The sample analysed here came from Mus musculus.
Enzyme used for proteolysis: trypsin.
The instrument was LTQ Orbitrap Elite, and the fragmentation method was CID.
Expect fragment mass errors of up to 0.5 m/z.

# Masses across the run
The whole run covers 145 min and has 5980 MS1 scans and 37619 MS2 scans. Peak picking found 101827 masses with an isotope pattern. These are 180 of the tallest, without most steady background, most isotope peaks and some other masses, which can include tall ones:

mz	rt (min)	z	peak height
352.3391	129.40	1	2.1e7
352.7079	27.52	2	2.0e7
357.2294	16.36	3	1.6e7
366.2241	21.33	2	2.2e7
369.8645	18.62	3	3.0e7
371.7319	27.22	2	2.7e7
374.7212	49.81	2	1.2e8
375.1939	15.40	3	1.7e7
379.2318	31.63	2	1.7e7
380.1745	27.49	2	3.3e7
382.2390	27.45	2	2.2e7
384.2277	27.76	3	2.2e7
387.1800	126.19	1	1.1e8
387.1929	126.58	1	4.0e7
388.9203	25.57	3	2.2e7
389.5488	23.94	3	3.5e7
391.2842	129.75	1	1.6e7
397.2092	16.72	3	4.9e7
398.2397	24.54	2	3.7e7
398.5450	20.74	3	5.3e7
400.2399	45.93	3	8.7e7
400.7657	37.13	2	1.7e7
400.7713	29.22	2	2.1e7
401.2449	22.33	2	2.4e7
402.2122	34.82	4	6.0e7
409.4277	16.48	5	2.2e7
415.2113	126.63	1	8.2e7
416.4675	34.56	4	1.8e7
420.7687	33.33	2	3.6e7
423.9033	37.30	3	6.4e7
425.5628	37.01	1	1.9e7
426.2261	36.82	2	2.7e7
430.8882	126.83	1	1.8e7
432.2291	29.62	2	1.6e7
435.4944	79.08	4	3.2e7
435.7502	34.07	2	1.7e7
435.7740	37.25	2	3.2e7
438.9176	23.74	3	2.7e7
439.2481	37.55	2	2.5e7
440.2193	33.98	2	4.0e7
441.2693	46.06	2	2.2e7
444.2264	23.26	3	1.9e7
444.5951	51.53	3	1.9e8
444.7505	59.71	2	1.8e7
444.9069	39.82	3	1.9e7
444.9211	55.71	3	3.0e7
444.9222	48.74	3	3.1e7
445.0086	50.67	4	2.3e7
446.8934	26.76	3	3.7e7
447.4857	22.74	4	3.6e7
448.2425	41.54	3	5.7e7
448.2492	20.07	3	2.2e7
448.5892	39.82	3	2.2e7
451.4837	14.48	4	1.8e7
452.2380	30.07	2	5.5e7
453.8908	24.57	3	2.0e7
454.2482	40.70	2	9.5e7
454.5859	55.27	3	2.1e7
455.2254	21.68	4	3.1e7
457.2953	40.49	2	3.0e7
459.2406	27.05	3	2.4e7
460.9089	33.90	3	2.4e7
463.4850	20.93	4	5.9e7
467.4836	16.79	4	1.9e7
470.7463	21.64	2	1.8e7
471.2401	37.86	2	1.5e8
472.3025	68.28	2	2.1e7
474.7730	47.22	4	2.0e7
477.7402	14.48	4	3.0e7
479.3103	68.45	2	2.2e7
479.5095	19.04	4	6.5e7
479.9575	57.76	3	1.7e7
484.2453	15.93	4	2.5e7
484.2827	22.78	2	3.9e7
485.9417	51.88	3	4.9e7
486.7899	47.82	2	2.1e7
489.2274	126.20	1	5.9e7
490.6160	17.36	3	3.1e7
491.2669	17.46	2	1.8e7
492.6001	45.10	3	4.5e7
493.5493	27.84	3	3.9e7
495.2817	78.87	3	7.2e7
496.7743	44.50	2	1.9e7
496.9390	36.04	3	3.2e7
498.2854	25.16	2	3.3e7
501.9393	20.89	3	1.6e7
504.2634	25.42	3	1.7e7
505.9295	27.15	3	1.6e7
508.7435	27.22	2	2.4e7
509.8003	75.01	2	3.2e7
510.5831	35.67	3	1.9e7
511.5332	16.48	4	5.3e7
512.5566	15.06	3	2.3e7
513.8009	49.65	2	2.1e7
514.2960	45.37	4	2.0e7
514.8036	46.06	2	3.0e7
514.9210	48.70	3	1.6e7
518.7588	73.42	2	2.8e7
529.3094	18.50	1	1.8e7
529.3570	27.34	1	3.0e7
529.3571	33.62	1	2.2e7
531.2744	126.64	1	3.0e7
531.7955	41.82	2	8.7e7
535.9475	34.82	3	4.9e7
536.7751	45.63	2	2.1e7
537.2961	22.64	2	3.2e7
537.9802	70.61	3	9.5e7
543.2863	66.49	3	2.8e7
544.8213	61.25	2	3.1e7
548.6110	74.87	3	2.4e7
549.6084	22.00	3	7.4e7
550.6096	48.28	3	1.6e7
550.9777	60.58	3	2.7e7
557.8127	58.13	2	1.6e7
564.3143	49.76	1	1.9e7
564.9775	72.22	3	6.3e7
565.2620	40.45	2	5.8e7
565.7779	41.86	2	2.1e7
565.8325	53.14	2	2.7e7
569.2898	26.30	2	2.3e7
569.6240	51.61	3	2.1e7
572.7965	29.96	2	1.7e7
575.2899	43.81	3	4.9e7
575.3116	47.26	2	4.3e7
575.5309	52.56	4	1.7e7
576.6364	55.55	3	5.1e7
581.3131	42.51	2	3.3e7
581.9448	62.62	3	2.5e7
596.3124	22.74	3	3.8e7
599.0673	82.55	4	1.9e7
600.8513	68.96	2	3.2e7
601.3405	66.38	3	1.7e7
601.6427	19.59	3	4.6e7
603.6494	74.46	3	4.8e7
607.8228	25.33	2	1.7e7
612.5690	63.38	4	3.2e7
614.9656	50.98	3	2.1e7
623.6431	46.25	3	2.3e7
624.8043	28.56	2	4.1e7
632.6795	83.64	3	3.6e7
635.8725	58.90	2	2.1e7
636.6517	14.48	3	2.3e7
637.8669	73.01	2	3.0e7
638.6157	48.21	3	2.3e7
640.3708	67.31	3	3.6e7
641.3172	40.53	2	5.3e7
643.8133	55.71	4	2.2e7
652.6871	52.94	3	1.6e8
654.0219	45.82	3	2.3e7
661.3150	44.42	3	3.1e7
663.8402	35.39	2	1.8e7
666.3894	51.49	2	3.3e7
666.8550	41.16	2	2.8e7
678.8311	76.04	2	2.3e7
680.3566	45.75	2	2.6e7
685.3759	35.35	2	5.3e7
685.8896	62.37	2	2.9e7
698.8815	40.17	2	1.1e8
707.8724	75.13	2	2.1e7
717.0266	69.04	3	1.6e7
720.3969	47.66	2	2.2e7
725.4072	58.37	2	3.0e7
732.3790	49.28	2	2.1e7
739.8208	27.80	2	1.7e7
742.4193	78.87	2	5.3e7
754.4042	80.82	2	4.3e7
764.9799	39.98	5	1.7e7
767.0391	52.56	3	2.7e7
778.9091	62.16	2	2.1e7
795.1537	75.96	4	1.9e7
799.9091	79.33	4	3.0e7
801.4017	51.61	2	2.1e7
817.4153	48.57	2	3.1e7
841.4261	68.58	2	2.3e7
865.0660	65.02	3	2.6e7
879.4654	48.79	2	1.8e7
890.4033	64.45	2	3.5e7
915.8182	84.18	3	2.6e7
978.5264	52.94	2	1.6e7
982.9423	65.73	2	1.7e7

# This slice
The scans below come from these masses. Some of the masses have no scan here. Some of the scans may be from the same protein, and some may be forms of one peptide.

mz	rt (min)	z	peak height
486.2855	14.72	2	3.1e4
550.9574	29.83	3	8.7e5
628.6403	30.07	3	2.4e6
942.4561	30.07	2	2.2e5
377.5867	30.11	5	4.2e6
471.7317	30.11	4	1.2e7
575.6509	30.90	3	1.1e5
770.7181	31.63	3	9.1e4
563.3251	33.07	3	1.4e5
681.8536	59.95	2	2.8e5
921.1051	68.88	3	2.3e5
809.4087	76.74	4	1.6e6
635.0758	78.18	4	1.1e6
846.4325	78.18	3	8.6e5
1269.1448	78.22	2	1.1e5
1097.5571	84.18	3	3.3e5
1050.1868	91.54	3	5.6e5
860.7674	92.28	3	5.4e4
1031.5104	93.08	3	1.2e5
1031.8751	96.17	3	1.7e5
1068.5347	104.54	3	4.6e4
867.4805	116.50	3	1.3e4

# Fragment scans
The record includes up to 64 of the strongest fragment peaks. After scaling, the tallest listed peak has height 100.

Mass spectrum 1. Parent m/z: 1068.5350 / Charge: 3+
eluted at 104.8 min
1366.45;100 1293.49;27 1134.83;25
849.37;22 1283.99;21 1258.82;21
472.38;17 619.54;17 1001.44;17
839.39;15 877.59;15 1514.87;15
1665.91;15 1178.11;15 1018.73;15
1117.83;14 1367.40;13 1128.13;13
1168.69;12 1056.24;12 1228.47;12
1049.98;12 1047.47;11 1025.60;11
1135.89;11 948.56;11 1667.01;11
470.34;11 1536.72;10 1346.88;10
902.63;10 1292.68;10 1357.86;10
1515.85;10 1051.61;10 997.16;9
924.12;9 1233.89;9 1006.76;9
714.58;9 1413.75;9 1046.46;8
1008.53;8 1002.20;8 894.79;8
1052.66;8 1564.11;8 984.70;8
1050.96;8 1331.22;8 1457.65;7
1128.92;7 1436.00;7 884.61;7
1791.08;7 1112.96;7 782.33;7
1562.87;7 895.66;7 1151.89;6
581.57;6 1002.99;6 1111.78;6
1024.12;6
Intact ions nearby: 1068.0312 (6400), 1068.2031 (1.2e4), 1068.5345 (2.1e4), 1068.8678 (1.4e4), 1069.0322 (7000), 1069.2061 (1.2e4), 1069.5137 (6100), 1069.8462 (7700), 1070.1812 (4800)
Putative peptide: LAASEAATAISHQAIQILGGMGYVTEM(+15.99)PAER as its M+1 isotope
Assignment confidence: 0.90
Lower-ranked matches: nothing close
Protein: Short-chain specific acyl-CoA dehydrogenase, mitochondrial (Acads, Q07417)
Interpreted peaks:
- y4+ or b5+, 472.38
- y5+, 619.54
- b16++, 782.33
- b17++, 839.39
- y7+, 849.37
- y16++, 884.61
- b19++, 924.12
- y8+, 948.56
- y9+, 1111.78
- b23++, 1128.13
- y10+, 1168.69
- b25++, 1228.47
- b26-H2O++, 1283.99
- b26++, 1292.68
- y26++ or b27++, 1366.45
- y13+, 1413.75
- b15+, 1436.00
- b30++, 1514.87
- b16+, 1564.11

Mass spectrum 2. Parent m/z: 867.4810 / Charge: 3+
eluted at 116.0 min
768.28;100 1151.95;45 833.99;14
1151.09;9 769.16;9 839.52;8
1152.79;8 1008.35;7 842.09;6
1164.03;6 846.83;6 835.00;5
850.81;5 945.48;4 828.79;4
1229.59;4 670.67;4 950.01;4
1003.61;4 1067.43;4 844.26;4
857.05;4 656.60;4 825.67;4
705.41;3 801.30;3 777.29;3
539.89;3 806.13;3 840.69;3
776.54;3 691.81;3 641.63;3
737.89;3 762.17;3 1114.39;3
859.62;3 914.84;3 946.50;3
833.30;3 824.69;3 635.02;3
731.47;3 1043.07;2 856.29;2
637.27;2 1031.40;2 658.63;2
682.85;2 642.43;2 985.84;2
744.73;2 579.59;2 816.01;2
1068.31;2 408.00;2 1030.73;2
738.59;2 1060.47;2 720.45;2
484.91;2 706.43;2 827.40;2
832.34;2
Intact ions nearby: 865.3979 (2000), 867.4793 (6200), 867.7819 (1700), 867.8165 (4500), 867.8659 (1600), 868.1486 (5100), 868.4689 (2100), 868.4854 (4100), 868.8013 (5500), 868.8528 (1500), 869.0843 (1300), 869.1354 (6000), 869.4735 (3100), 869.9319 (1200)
Putative peptide: unidentified

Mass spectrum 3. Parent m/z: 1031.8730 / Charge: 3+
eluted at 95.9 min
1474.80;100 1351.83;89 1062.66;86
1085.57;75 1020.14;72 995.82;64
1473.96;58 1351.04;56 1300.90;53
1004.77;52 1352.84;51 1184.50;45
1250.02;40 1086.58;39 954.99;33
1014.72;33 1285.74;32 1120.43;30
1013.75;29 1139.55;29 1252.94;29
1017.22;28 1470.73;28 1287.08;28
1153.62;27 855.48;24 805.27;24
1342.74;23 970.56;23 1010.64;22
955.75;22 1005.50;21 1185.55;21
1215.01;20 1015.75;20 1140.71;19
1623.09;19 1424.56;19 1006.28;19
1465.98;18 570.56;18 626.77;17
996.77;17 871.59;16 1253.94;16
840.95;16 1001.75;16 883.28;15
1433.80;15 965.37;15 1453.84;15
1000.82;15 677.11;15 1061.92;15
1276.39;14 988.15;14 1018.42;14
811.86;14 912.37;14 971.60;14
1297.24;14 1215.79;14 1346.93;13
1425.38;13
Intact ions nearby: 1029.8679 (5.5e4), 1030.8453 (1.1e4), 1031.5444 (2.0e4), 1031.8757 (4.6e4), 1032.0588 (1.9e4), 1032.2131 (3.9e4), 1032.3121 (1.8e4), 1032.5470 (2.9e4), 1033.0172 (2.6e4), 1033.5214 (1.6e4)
Putative peptide: NIILEEGKEILVGDVGQTVDDPYTTFVK as its M+1 isotope
Assignment confidence: 0.85
Lower-ranked matches: nothing close
Protein: Cofilin-1 (Cfl1, P18760)
Interpreted peaks:
- b10++, 570.56
- b15++, 811.86
- b16++, 840.95
- y7+, 855.48
- y16++, 871.59
- b18++, 954.99
- y8+, 970.56
- y8+ iso1, 971.60
- b19-H2O++, 995.82
- b19++, 1004.77
- y9+, 1085.57
- y9+ iso1, 1086.58
- b10+, 1139.55
- b10+ iso1, 1140.71
- y10+, 1184.50
- y10+ iso1, 1185.55
- b23++, 1250.02
- b11+, 1252.94
- b11+ iso1, 1253.94
- y11+, 1285.74
- b25++, 1351.04
- b12+, 1351.83
- b12+ iso1, 1352.84
- b26++ or y26-H2O++, 1424.56
- y13+, 1470.73
- b27++, 1473.96
- b15+, 1623.09

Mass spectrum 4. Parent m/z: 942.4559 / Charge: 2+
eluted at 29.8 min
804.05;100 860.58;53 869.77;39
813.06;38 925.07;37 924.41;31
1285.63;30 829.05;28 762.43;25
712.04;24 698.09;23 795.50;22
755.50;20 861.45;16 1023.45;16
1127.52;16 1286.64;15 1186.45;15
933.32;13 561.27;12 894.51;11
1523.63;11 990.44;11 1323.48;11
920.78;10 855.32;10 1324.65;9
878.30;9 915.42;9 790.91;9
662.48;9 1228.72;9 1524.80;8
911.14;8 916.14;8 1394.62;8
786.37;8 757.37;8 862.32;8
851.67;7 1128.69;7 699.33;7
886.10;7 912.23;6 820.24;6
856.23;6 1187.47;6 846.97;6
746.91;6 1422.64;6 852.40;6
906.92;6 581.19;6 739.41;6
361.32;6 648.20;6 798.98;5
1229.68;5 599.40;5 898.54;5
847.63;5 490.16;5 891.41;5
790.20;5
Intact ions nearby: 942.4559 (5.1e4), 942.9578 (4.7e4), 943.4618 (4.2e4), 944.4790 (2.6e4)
Putative peptide: LNFSHGTHEYHAETIK
Assignment confidence: 0.99
Lower-ranked matches: nothing close
Protein: Pyruvate kinase PKM (Pkm, P52480)
Interpreted peaks:
- y3+, 361.32
- y4+, 490.16
- y5+, 561.27
- b5-H2O+, 581.19
- b5+, 599.40
- b11++, 662.48
- y12++, 712.04
- b7-H2O+, 739.41
- y13++, 755.50
- b7+, 757.37
- b13++, 762.43
- b14-H2O++, 804.05
- b14++, 813.06
- y14++, 829.05
- b15-H2O++, 860.58
- y7+, 861.45
- y7+ iso1, 862.32
- b15++, 869.77
- y15++, 886.10
- b8+, 894.51
- parent-H2O++, 933.32
- y8+, 990.44
- b9+, 1023.45
- y9+, 1127.52
- y9+ iso1, 1128.69
- b10+, 1186.45
- b10+ iso1, 1187.47
- y10+, 1228.72
- y10+ iso1, 1229.68
- y11+, 1285.63
- y11+ iso1, 1286.64
- b11+, 1323.48
- b11+ iso1, 1324.65
- b12+, 1394.62
- y12+, 1422.64
- b13+, 1523.63
- b13+ iso1, 1524.80

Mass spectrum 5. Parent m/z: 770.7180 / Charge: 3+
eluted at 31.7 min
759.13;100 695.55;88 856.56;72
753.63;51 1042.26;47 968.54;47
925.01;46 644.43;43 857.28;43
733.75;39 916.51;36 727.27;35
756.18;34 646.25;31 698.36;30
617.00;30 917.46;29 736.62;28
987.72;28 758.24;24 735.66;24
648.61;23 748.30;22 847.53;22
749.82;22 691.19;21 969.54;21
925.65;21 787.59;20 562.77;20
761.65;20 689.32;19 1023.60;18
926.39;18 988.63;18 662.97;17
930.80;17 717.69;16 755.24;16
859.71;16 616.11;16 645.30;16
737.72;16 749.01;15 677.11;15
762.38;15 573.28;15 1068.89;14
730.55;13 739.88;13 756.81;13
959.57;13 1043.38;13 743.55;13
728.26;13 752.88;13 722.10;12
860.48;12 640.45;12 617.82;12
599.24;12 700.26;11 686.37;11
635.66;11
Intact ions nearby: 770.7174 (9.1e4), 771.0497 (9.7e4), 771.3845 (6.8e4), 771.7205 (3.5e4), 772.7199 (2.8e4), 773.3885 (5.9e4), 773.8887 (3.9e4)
Against scan 4, this peptide measures about 426.23 Da heavier. Shared peaks include scan 4's b5+, b9+ and b13++. Shifted by that mass, divided by the ion's charge: scan 4's y3+ to 787.59 (y6+ here), y4+ to 916.51 (y7+ here), y5+ to 987.72 (y8+ here), y12++ to 925.01 (y15++ here), y13++ to 968.54 (y16++ here).
Putative peptide: LNFSHGTHEYHAETIK(+57.02)NVR
Assignment confidence: 0.70
Lower-ranked matches: nothing close
Protein: Pyruvate kinase PKM (Pkm, P52480), if the peptide is right
Interpreted peaks:
- y9++, 562.77
- y4+, 573.28
- b5+, 599.24
- y10++, 644.43
- y16+++, 646.25
- y5+, 686.37
- b13++, 762.38
- y6+, 787.59
- y14++, 856.56
- y7+, 916.51
- y15++, 925.01
- y16++, 968.54
- y8+, 987.72
- y8+ iso1, 988.63
- b9+, 1023.60
- y17++, 1042.26

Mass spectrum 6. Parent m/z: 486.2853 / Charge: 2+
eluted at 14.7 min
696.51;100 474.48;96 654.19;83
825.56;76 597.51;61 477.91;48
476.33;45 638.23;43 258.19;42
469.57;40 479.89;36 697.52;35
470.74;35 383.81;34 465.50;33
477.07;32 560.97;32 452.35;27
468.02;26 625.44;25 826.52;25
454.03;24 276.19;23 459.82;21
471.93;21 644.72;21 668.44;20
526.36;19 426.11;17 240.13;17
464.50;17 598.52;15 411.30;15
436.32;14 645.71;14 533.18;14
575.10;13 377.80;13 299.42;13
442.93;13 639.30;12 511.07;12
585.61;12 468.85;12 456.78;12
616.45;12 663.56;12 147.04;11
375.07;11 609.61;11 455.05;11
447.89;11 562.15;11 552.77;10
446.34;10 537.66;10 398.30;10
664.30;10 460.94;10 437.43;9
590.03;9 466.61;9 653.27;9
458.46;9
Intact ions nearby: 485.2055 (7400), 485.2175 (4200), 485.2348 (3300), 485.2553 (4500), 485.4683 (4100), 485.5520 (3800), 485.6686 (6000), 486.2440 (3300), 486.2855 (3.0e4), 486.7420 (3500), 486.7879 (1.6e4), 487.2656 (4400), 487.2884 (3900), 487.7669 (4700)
Putative peptide: (+57.02)-RIAQAVEK
Assignment confidence: 0.50
Lower-ranked matches: nothing close
Protein: Beta-enolase (Eno3, P21550), if the peptide is right
Interpreted peaks:
- y1+, 147.04
- y2+, 276.19
- a2+ or b5++, 299.42
- b3+, 398.30
- y4+, 446.34
- parent-H2O++, 477.07
- b4+, 526.36
- b5+, 597.51
- b5+ iso1, 598.52
- b6+, 696.51
- b6+ iso1, 697.52
- b7+, 825.56
- b7+ iso1, 826.52

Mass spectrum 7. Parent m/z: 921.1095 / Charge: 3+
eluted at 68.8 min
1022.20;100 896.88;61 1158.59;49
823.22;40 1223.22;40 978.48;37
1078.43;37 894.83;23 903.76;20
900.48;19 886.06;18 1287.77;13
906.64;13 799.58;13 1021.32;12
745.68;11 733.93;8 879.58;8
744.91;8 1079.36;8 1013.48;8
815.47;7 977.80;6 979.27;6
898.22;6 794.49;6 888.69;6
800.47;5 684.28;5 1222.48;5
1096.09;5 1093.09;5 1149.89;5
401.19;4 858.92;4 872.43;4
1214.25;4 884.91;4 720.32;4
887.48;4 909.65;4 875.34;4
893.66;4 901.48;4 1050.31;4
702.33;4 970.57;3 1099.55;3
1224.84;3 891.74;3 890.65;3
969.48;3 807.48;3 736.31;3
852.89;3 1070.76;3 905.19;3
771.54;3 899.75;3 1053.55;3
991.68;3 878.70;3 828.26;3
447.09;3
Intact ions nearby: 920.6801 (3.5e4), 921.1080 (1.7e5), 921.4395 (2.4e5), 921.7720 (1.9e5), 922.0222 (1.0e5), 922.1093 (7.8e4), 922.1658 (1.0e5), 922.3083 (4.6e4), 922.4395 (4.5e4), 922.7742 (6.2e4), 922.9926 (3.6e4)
Putative peptide: IWSTVPTDEEDEMEEATNRPRKK
Assignment confidence: 0.70
Lower-ranked matches: nothing close
Protein: Ribosome biogenesis protein WDR12 (Wdr12, Q9JJA4), if the peptide is right
Interpreted peaks:
- y12++, 744.91
- b14-H2O++, 823.22
- y7+, 899.75
- b8+, 900.48
- b8+ iso1, 901.48
- y8+, 970.57
- y9+, 1099.55
- b10+, 1158.59

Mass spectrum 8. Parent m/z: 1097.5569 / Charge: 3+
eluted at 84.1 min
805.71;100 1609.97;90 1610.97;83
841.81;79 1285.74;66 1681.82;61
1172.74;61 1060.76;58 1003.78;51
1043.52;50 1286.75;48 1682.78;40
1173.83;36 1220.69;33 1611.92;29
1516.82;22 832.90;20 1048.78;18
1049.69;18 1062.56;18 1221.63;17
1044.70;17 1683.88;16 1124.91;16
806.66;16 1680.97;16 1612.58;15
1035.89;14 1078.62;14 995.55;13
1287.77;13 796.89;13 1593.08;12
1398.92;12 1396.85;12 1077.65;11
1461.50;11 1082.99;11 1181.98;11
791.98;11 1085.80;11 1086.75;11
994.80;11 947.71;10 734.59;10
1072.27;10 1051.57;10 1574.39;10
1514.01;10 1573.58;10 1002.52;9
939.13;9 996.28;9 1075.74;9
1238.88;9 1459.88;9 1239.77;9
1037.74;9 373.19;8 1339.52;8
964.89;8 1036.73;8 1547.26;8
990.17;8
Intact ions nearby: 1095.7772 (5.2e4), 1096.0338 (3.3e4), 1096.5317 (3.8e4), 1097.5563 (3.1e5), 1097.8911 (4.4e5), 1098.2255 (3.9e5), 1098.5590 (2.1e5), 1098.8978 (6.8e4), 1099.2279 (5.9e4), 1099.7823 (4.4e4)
Putative peptide: AKYGKDATNVGDEGGFAPNILENNEALELLK
Assignment confidence: 0.90
Lower-ranked matches: nothing close
Protein: Beta-enolase (Eno3, P21550)
Interpreted peaks:
- b7+, 734.59
- y14++ or b16++, 805.71
- b17++, 841.81
- b20-H2O++, 994.80
- b20++, 1003.78
- y9+, 1043.52
- y9+ iso1, 1044.70
- a11+, 1077.65
- b22++, 1124.91
- y10+, 1172.74
- y10+ iso1, 1173.83
- b23++, 1181.98
- b12+, 1220.69
- b12+ iso1, 1221.63
- b24++, 1238.88
- y11+, 1285.74
- y11+ iso1, 1286.75
- y12+, 1398.92
- b28++, 1459.88
- y14+, 1609.97
- y14+ iso1, 1610.97
- y15+, 1680.97
- b17+, 1681.82
- b17+ iso1, 1682.78

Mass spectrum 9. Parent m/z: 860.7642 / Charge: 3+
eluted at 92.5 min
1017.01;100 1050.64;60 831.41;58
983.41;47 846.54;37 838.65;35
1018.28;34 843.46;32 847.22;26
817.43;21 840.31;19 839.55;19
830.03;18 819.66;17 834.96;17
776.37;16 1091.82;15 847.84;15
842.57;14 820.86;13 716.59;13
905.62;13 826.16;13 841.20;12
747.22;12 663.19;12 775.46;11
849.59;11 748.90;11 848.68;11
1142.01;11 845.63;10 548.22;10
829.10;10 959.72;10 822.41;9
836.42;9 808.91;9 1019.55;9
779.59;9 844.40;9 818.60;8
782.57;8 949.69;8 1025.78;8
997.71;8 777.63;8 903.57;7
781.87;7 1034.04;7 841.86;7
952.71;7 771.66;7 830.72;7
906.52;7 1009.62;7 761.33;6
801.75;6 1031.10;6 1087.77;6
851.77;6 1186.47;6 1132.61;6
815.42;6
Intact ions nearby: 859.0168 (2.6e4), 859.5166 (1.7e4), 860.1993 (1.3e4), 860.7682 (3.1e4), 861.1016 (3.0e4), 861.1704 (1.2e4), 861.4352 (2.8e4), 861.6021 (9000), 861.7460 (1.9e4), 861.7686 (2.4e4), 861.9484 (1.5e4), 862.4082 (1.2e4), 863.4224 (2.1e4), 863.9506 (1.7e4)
Putative peptide: LSVVDQEKVDK(+43.01)FMIELDGTENK
Assignment confidence: 0.20
Lower-ranked matches: LSVVDQEK(+43.01)VDKFMIELDGTENK 0.15
Protein: Beta-enolase (Eno3, P21550), if the peptide is right
Interpreted peaks for the leading candidate:
- y5+, 548.22
- y6+, 663.19
- b12++, 716.59
- y7+, 776.37
- b13++, 781.87
- b14++, 838.65
- y15++ or y8+, 905.62
- b16++, 959.72
- b17++, 1017.01
- y9+, 1018.28
- y17++, 1034.04
- y18++, 1091.82

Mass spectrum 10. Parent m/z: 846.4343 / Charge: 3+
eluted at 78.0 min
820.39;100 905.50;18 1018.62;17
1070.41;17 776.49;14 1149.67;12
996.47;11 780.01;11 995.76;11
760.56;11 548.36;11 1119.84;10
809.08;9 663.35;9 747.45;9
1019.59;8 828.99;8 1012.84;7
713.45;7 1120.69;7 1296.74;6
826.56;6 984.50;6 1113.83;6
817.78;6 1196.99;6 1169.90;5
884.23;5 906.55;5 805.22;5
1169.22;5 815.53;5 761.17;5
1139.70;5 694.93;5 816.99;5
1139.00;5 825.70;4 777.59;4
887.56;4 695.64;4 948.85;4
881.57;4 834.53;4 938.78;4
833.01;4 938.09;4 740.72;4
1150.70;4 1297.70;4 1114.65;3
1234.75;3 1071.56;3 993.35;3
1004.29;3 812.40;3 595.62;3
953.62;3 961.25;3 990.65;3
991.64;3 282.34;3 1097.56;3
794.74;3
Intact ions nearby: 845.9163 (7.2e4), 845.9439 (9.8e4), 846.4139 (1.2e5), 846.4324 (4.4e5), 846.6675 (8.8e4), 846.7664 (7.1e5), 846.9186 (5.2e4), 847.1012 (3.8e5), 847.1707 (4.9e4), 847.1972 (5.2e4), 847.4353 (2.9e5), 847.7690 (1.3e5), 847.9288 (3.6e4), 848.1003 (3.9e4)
Putative peptide: LSVVDQEKVDKFMIELDGTENK
Assignment confidence: 0.99
Lower-ranked matches: nothing close
Protein: Beta-enolase (Eno3, P21550)
Interpreted peaks:
- b3-H2O+, 282.34
- y5+, 548.36
- y6+, 663.35
- b12++, 694.93
- b13++, 760.56
- y7+, 776.49
- y7+ iso1, 777.59
- y20+++, 780.01
- y21+++, 809.08
- b14++, 816.99
- y14++, 820.39
- y15++, 884.23
- y8-H2O+, 887.56
- y8+, 905.50
- y8+ iso1, 906.55
- b16++, 938.09
- b17++, 995.76
- y17++, 1012.84
- y9+, 1018.62
- y9+ iso1, 1019.59
- y18++, 1070.41
- y19++, 1119.84
- y10+, 1149.67
- y10+ iso1, 1150.70
- y20++, 1169.22
- y11+, 1296.74
- y11+ iso1, 1297.70

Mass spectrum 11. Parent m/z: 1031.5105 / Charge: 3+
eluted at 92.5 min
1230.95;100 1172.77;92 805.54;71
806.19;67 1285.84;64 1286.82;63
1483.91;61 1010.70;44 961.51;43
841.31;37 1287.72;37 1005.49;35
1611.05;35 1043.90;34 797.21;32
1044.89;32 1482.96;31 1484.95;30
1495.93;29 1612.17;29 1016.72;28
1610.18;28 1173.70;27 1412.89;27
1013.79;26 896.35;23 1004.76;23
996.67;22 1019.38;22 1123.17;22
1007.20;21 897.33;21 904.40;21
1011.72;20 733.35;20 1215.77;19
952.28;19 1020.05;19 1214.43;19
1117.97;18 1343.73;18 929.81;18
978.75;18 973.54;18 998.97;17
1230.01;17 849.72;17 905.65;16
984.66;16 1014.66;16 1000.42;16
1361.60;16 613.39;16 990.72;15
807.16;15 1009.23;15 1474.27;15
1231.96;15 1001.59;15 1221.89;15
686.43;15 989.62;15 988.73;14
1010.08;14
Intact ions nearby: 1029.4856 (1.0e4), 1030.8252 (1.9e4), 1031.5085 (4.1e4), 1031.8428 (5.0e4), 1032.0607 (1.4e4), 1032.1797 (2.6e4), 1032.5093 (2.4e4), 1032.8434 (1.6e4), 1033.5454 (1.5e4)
Putative peptide: YGKDATN(+0.98)VGDEGGFAPNILENNEALELLK
Assignment confidence: 0.40
Lower-ranked matches: YGKDATNVGDEGGFAPN(+0.98)ILENNEALELLK 0.20; YGKDATNVGDEGGFAPNILENNEALELLK as its M+1 isotope 0.10
Protein: Beta-enolase (Eno3, P21550), if the peptide is right
Interpreted peaks for the leading candidate:
- y14++, 805.54
- y15++, 841.31
- y8+, 929.81
- b10-H2O+, 1004.76
- b20-H2O++, 1016.72
- y9+, 1043.90
- y10+, 1172.77
- y10+ iso1, 1173.70
- b24-H2O++, 1230.95
- y11+, 1285.84
- y11+ iso1, 1286.82
- b14+, 1412.89
- b15+, 1483.91
- b15+ iso1, 1484.95
- y14+, 1610.18

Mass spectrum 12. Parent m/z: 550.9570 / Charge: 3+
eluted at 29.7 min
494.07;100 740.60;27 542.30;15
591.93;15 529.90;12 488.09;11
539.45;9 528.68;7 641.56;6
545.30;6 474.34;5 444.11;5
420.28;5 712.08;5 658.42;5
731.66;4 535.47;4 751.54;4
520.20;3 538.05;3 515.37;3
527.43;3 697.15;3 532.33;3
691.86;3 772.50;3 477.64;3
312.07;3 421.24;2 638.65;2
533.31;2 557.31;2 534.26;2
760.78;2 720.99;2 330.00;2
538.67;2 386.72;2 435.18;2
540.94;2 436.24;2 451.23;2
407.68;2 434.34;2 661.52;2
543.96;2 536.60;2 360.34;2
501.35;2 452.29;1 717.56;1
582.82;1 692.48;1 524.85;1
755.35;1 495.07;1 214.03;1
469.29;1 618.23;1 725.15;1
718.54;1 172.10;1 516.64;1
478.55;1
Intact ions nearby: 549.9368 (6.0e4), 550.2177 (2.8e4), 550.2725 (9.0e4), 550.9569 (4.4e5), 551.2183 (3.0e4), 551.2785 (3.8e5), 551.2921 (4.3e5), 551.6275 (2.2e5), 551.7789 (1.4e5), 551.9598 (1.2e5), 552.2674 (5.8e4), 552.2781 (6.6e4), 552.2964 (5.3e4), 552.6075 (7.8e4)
Putative peptide: GNPTVEVDLH(+57.02)TAKGR
Assignment confidence: 0.65
Lower-ranked matches: nothing close
Protein: Beta-enolase (Eno3, P21550), if the peptide is right
Interpreted peaks:
- y7++, 420.28
- y13-H2O+++, 488.09
- y13+++, 494.07
- y9++, 527.43
- y5+, 532.33
- y10++, 591.93
- y11++, 641.56
- y12++, 691.86
- y13++, 740.60

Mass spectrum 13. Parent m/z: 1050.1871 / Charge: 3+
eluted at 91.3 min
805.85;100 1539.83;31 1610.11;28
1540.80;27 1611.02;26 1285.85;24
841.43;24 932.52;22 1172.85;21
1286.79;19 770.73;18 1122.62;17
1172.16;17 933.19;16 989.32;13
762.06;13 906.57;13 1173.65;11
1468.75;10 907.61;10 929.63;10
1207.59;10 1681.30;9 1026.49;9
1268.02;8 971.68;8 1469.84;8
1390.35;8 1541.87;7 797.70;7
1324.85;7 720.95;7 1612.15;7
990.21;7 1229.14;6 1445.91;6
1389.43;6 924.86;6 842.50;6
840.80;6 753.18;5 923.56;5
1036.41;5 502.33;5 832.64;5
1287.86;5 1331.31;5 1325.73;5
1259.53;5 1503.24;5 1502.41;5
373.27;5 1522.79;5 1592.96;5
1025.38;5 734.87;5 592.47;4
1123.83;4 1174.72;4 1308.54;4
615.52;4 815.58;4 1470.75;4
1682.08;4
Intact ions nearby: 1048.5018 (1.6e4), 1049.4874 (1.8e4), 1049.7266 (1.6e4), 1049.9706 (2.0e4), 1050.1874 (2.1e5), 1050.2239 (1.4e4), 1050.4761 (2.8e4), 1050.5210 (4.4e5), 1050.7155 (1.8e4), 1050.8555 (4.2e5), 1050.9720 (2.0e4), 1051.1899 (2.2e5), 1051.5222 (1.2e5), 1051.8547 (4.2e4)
Putative peptide: YGK(+57.02)DATNVGDEGGFAPNILENNEALELLK
Assignment confidence: 0.20
Lower-ranked matches: (+57.02)-YGKDATNVGDEGGFAPNILENNEALELLK 0.10; YGKD(+57.02)ATNVGDEGGFAPNILENNEALELLK 0.05
Protein: Beta-enolase (Eno3, P21550), if the peptide is right
Interpreted peaks for the leading candidate:
- y3+, 373.27
- y4+, 502.33
- b5+, 592.47
- y5+, 615.52
- b14++, 734.87
- b15++, 770.73
- y7-H2O+, 797.70
- y14++, 805.85
- y7+, 815.58
- y15++, 841.43
- b8+, 906.57
- b18-H2O++, 923.56
- y8+, 929.63
- b18++, 932.52
- y18++, 971.68
- b19++, 989.32
- y19++, 1036.41
- y10+, 1172.85
- y10+ iso1, 1173.65
- b11+, 1207.59
- b24++, 1268.02
- y11+, 1285.85
- y11+ iso1, 1286.79
- b14+, 1468.75
- b14+ iso1, 1469.84
- b15-NH3+, 1522.79
- b15+, 1539.83
- b15+ iso1, 1540.80
- y14-NH3+, 1592.96
- y14+, 1610.11
- y14+ iso1, 1611.02

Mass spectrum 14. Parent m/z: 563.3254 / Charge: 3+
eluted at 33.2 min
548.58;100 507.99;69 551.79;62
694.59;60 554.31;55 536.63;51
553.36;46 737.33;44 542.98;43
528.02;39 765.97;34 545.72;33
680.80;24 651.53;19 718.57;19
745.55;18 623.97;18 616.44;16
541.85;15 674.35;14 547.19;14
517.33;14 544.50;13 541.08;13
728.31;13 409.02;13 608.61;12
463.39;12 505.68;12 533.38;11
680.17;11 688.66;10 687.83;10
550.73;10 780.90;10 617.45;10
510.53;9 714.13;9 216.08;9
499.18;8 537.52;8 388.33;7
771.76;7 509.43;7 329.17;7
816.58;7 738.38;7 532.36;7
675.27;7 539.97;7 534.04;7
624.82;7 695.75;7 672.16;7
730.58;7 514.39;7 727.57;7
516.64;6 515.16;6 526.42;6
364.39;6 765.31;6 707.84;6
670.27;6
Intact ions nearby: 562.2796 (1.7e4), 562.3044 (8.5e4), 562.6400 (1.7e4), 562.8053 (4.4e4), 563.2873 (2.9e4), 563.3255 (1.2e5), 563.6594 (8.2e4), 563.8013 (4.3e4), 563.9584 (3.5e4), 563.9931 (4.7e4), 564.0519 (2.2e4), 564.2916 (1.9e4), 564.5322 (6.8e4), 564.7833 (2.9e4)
Putative peptide: (+57.02)-TGLIKGSGTAEVELKK
Assignment confidence: 0.75
Lower-ranked matches: nothing close
Protein: Pyruvate kinase PKM (Pkm, P52480), if the peptide is right
Interpreted peaks:
- b2+, 216.08
- b3+, 329.17
- y3+, 388.33
- y7++, 409.02
- b10-H2O++, 463.39
- y4+, 517.33
- b11-H2O++, 528.02
- b11++, 536.63
- b5-NH3+, 553.36
- y5+, 616.44
- y12++, 623.97
- y13++, 680.80
- y14++, 737.33
- y6+, 745.55
- y7+, 816.58

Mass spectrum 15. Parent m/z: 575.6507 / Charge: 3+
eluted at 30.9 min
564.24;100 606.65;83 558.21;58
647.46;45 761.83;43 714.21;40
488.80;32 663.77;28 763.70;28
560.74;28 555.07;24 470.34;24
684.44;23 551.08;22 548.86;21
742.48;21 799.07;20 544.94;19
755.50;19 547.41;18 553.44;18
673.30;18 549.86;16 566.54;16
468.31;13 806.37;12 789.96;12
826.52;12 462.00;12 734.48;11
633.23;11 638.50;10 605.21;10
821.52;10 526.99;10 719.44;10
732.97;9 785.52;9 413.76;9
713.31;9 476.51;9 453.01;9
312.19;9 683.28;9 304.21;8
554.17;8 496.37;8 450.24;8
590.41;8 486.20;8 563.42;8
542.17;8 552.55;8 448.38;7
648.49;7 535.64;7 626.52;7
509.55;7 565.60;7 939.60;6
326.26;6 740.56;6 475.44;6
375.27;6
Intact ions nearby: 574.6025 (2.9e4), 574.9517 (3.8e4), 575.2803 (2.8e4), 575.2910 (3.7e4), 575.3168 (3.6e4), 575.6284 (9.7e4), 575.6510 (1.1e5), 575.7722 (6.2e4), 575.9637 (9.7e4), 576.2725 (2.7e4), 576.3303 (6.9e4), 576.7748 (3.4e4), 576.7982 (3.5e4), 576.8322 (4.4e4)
Putative peptide: KAAENIKALIEHEMK
Assignment confidence: 0.99
Lower-ranked matches: nothing close
Protein: Acyl-protein thioesterase 2 (Lypla2, Q9WTL7)
Interpreted peaks:
- b8++, 413.76
- y7++, 450.24
- b9++, 470.34
- y13+++, 509.55
- y10++, 606.65
- y5+, 673.30
- b7+, 755.50
- y13++, 763.70
- b14++ or y14-H2O++, 789.96
- y14++, 799.07
- b8+, 826.52
- b9+, 939.60

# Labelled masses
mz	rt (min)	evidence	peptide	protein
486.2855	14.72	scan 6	(+57.02)-RIAQAVEK (uncertain)	Eno3, if the peptide is right
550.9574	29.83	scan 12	GNPTVEVDLH(+57.02)TAKGR (uncertain)	Eno3, if the peptide is right
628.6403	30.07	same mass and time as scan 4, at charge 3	LNFSHGTHEYHAETIK	Pkm
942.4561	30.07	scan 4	LNFSHGTHEYHAETIK	Pkm
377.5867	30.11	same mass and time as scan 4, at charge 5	LNFSHGTHEYHAETIK	Pkm
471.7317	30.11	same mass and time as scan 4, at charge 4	LNFSHGTHEYHAETIK	Pkm
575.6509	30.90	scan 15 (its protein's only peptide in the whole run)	KAAENIKALIEHEMK	Lypla2 (rests on one peptide)
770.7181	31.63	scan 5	LNFSHGTHEYHAETIK(+57.02)NVR (uncertain)	Pkm, if the peptide is right
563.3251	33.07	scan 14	(+57.02)-TGLIKGSGTAEVELKK (uncertain)	Pkm, if the peptide is right
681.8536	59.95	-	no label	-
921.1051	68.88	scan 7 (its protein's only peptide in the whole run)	IWSTVPTDEEDEMEEATNRPRKK (uncertain)	Wdr12, if the peptide is right (rests on one peptide)
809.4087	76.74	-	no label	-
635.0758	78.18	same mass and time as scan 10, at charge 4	LSVVDQEKVDKFMIELDGTENK	Eno3
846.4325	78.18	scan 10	LSVVDQEKVDKFMIELDGTENK	Eno3
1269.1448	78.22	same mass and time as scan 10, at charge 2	LSVVDQEKVDKFMIELDGTENK	Eno3
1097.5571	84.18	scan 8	AKYGKDATNVGDEGGFAPNILENNEALELLK	Eno3
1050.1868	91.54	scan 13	YGK(+57.02)DATNVGDEGGFAPNILENNEALELLK (only a guess)	Eno3, if the peptide is right
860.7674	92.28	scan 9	LSVVDQEKVDK(+43.01)FMIELDGTENK (only a guess)	Eno3, if the peptide is right
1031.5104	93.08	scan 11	YGKDATN(+0.98)VGDEGGFAPNILENNEALELLK (only a guess)	Eno3, if the peptide is right
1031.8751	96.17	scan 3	NIILEEGKEILVGDVGQTVDDPYTTFVK as its M+1 isotope	Cfl1
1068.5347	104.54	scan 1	LAASEAATAISHQAIQILGGMGYVTEM(+15.99)PAER as its M+1 isotope	Acads
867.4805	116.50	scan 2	no label	-

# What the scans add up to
- Scans 8 and 10: 2 peptides of Beta-enolase (Eno3, P21550). These scans cover residues 82-103 and 198-228 of its 434 residues. Scans 6, 9, 11, 12 and 13 may belong here too.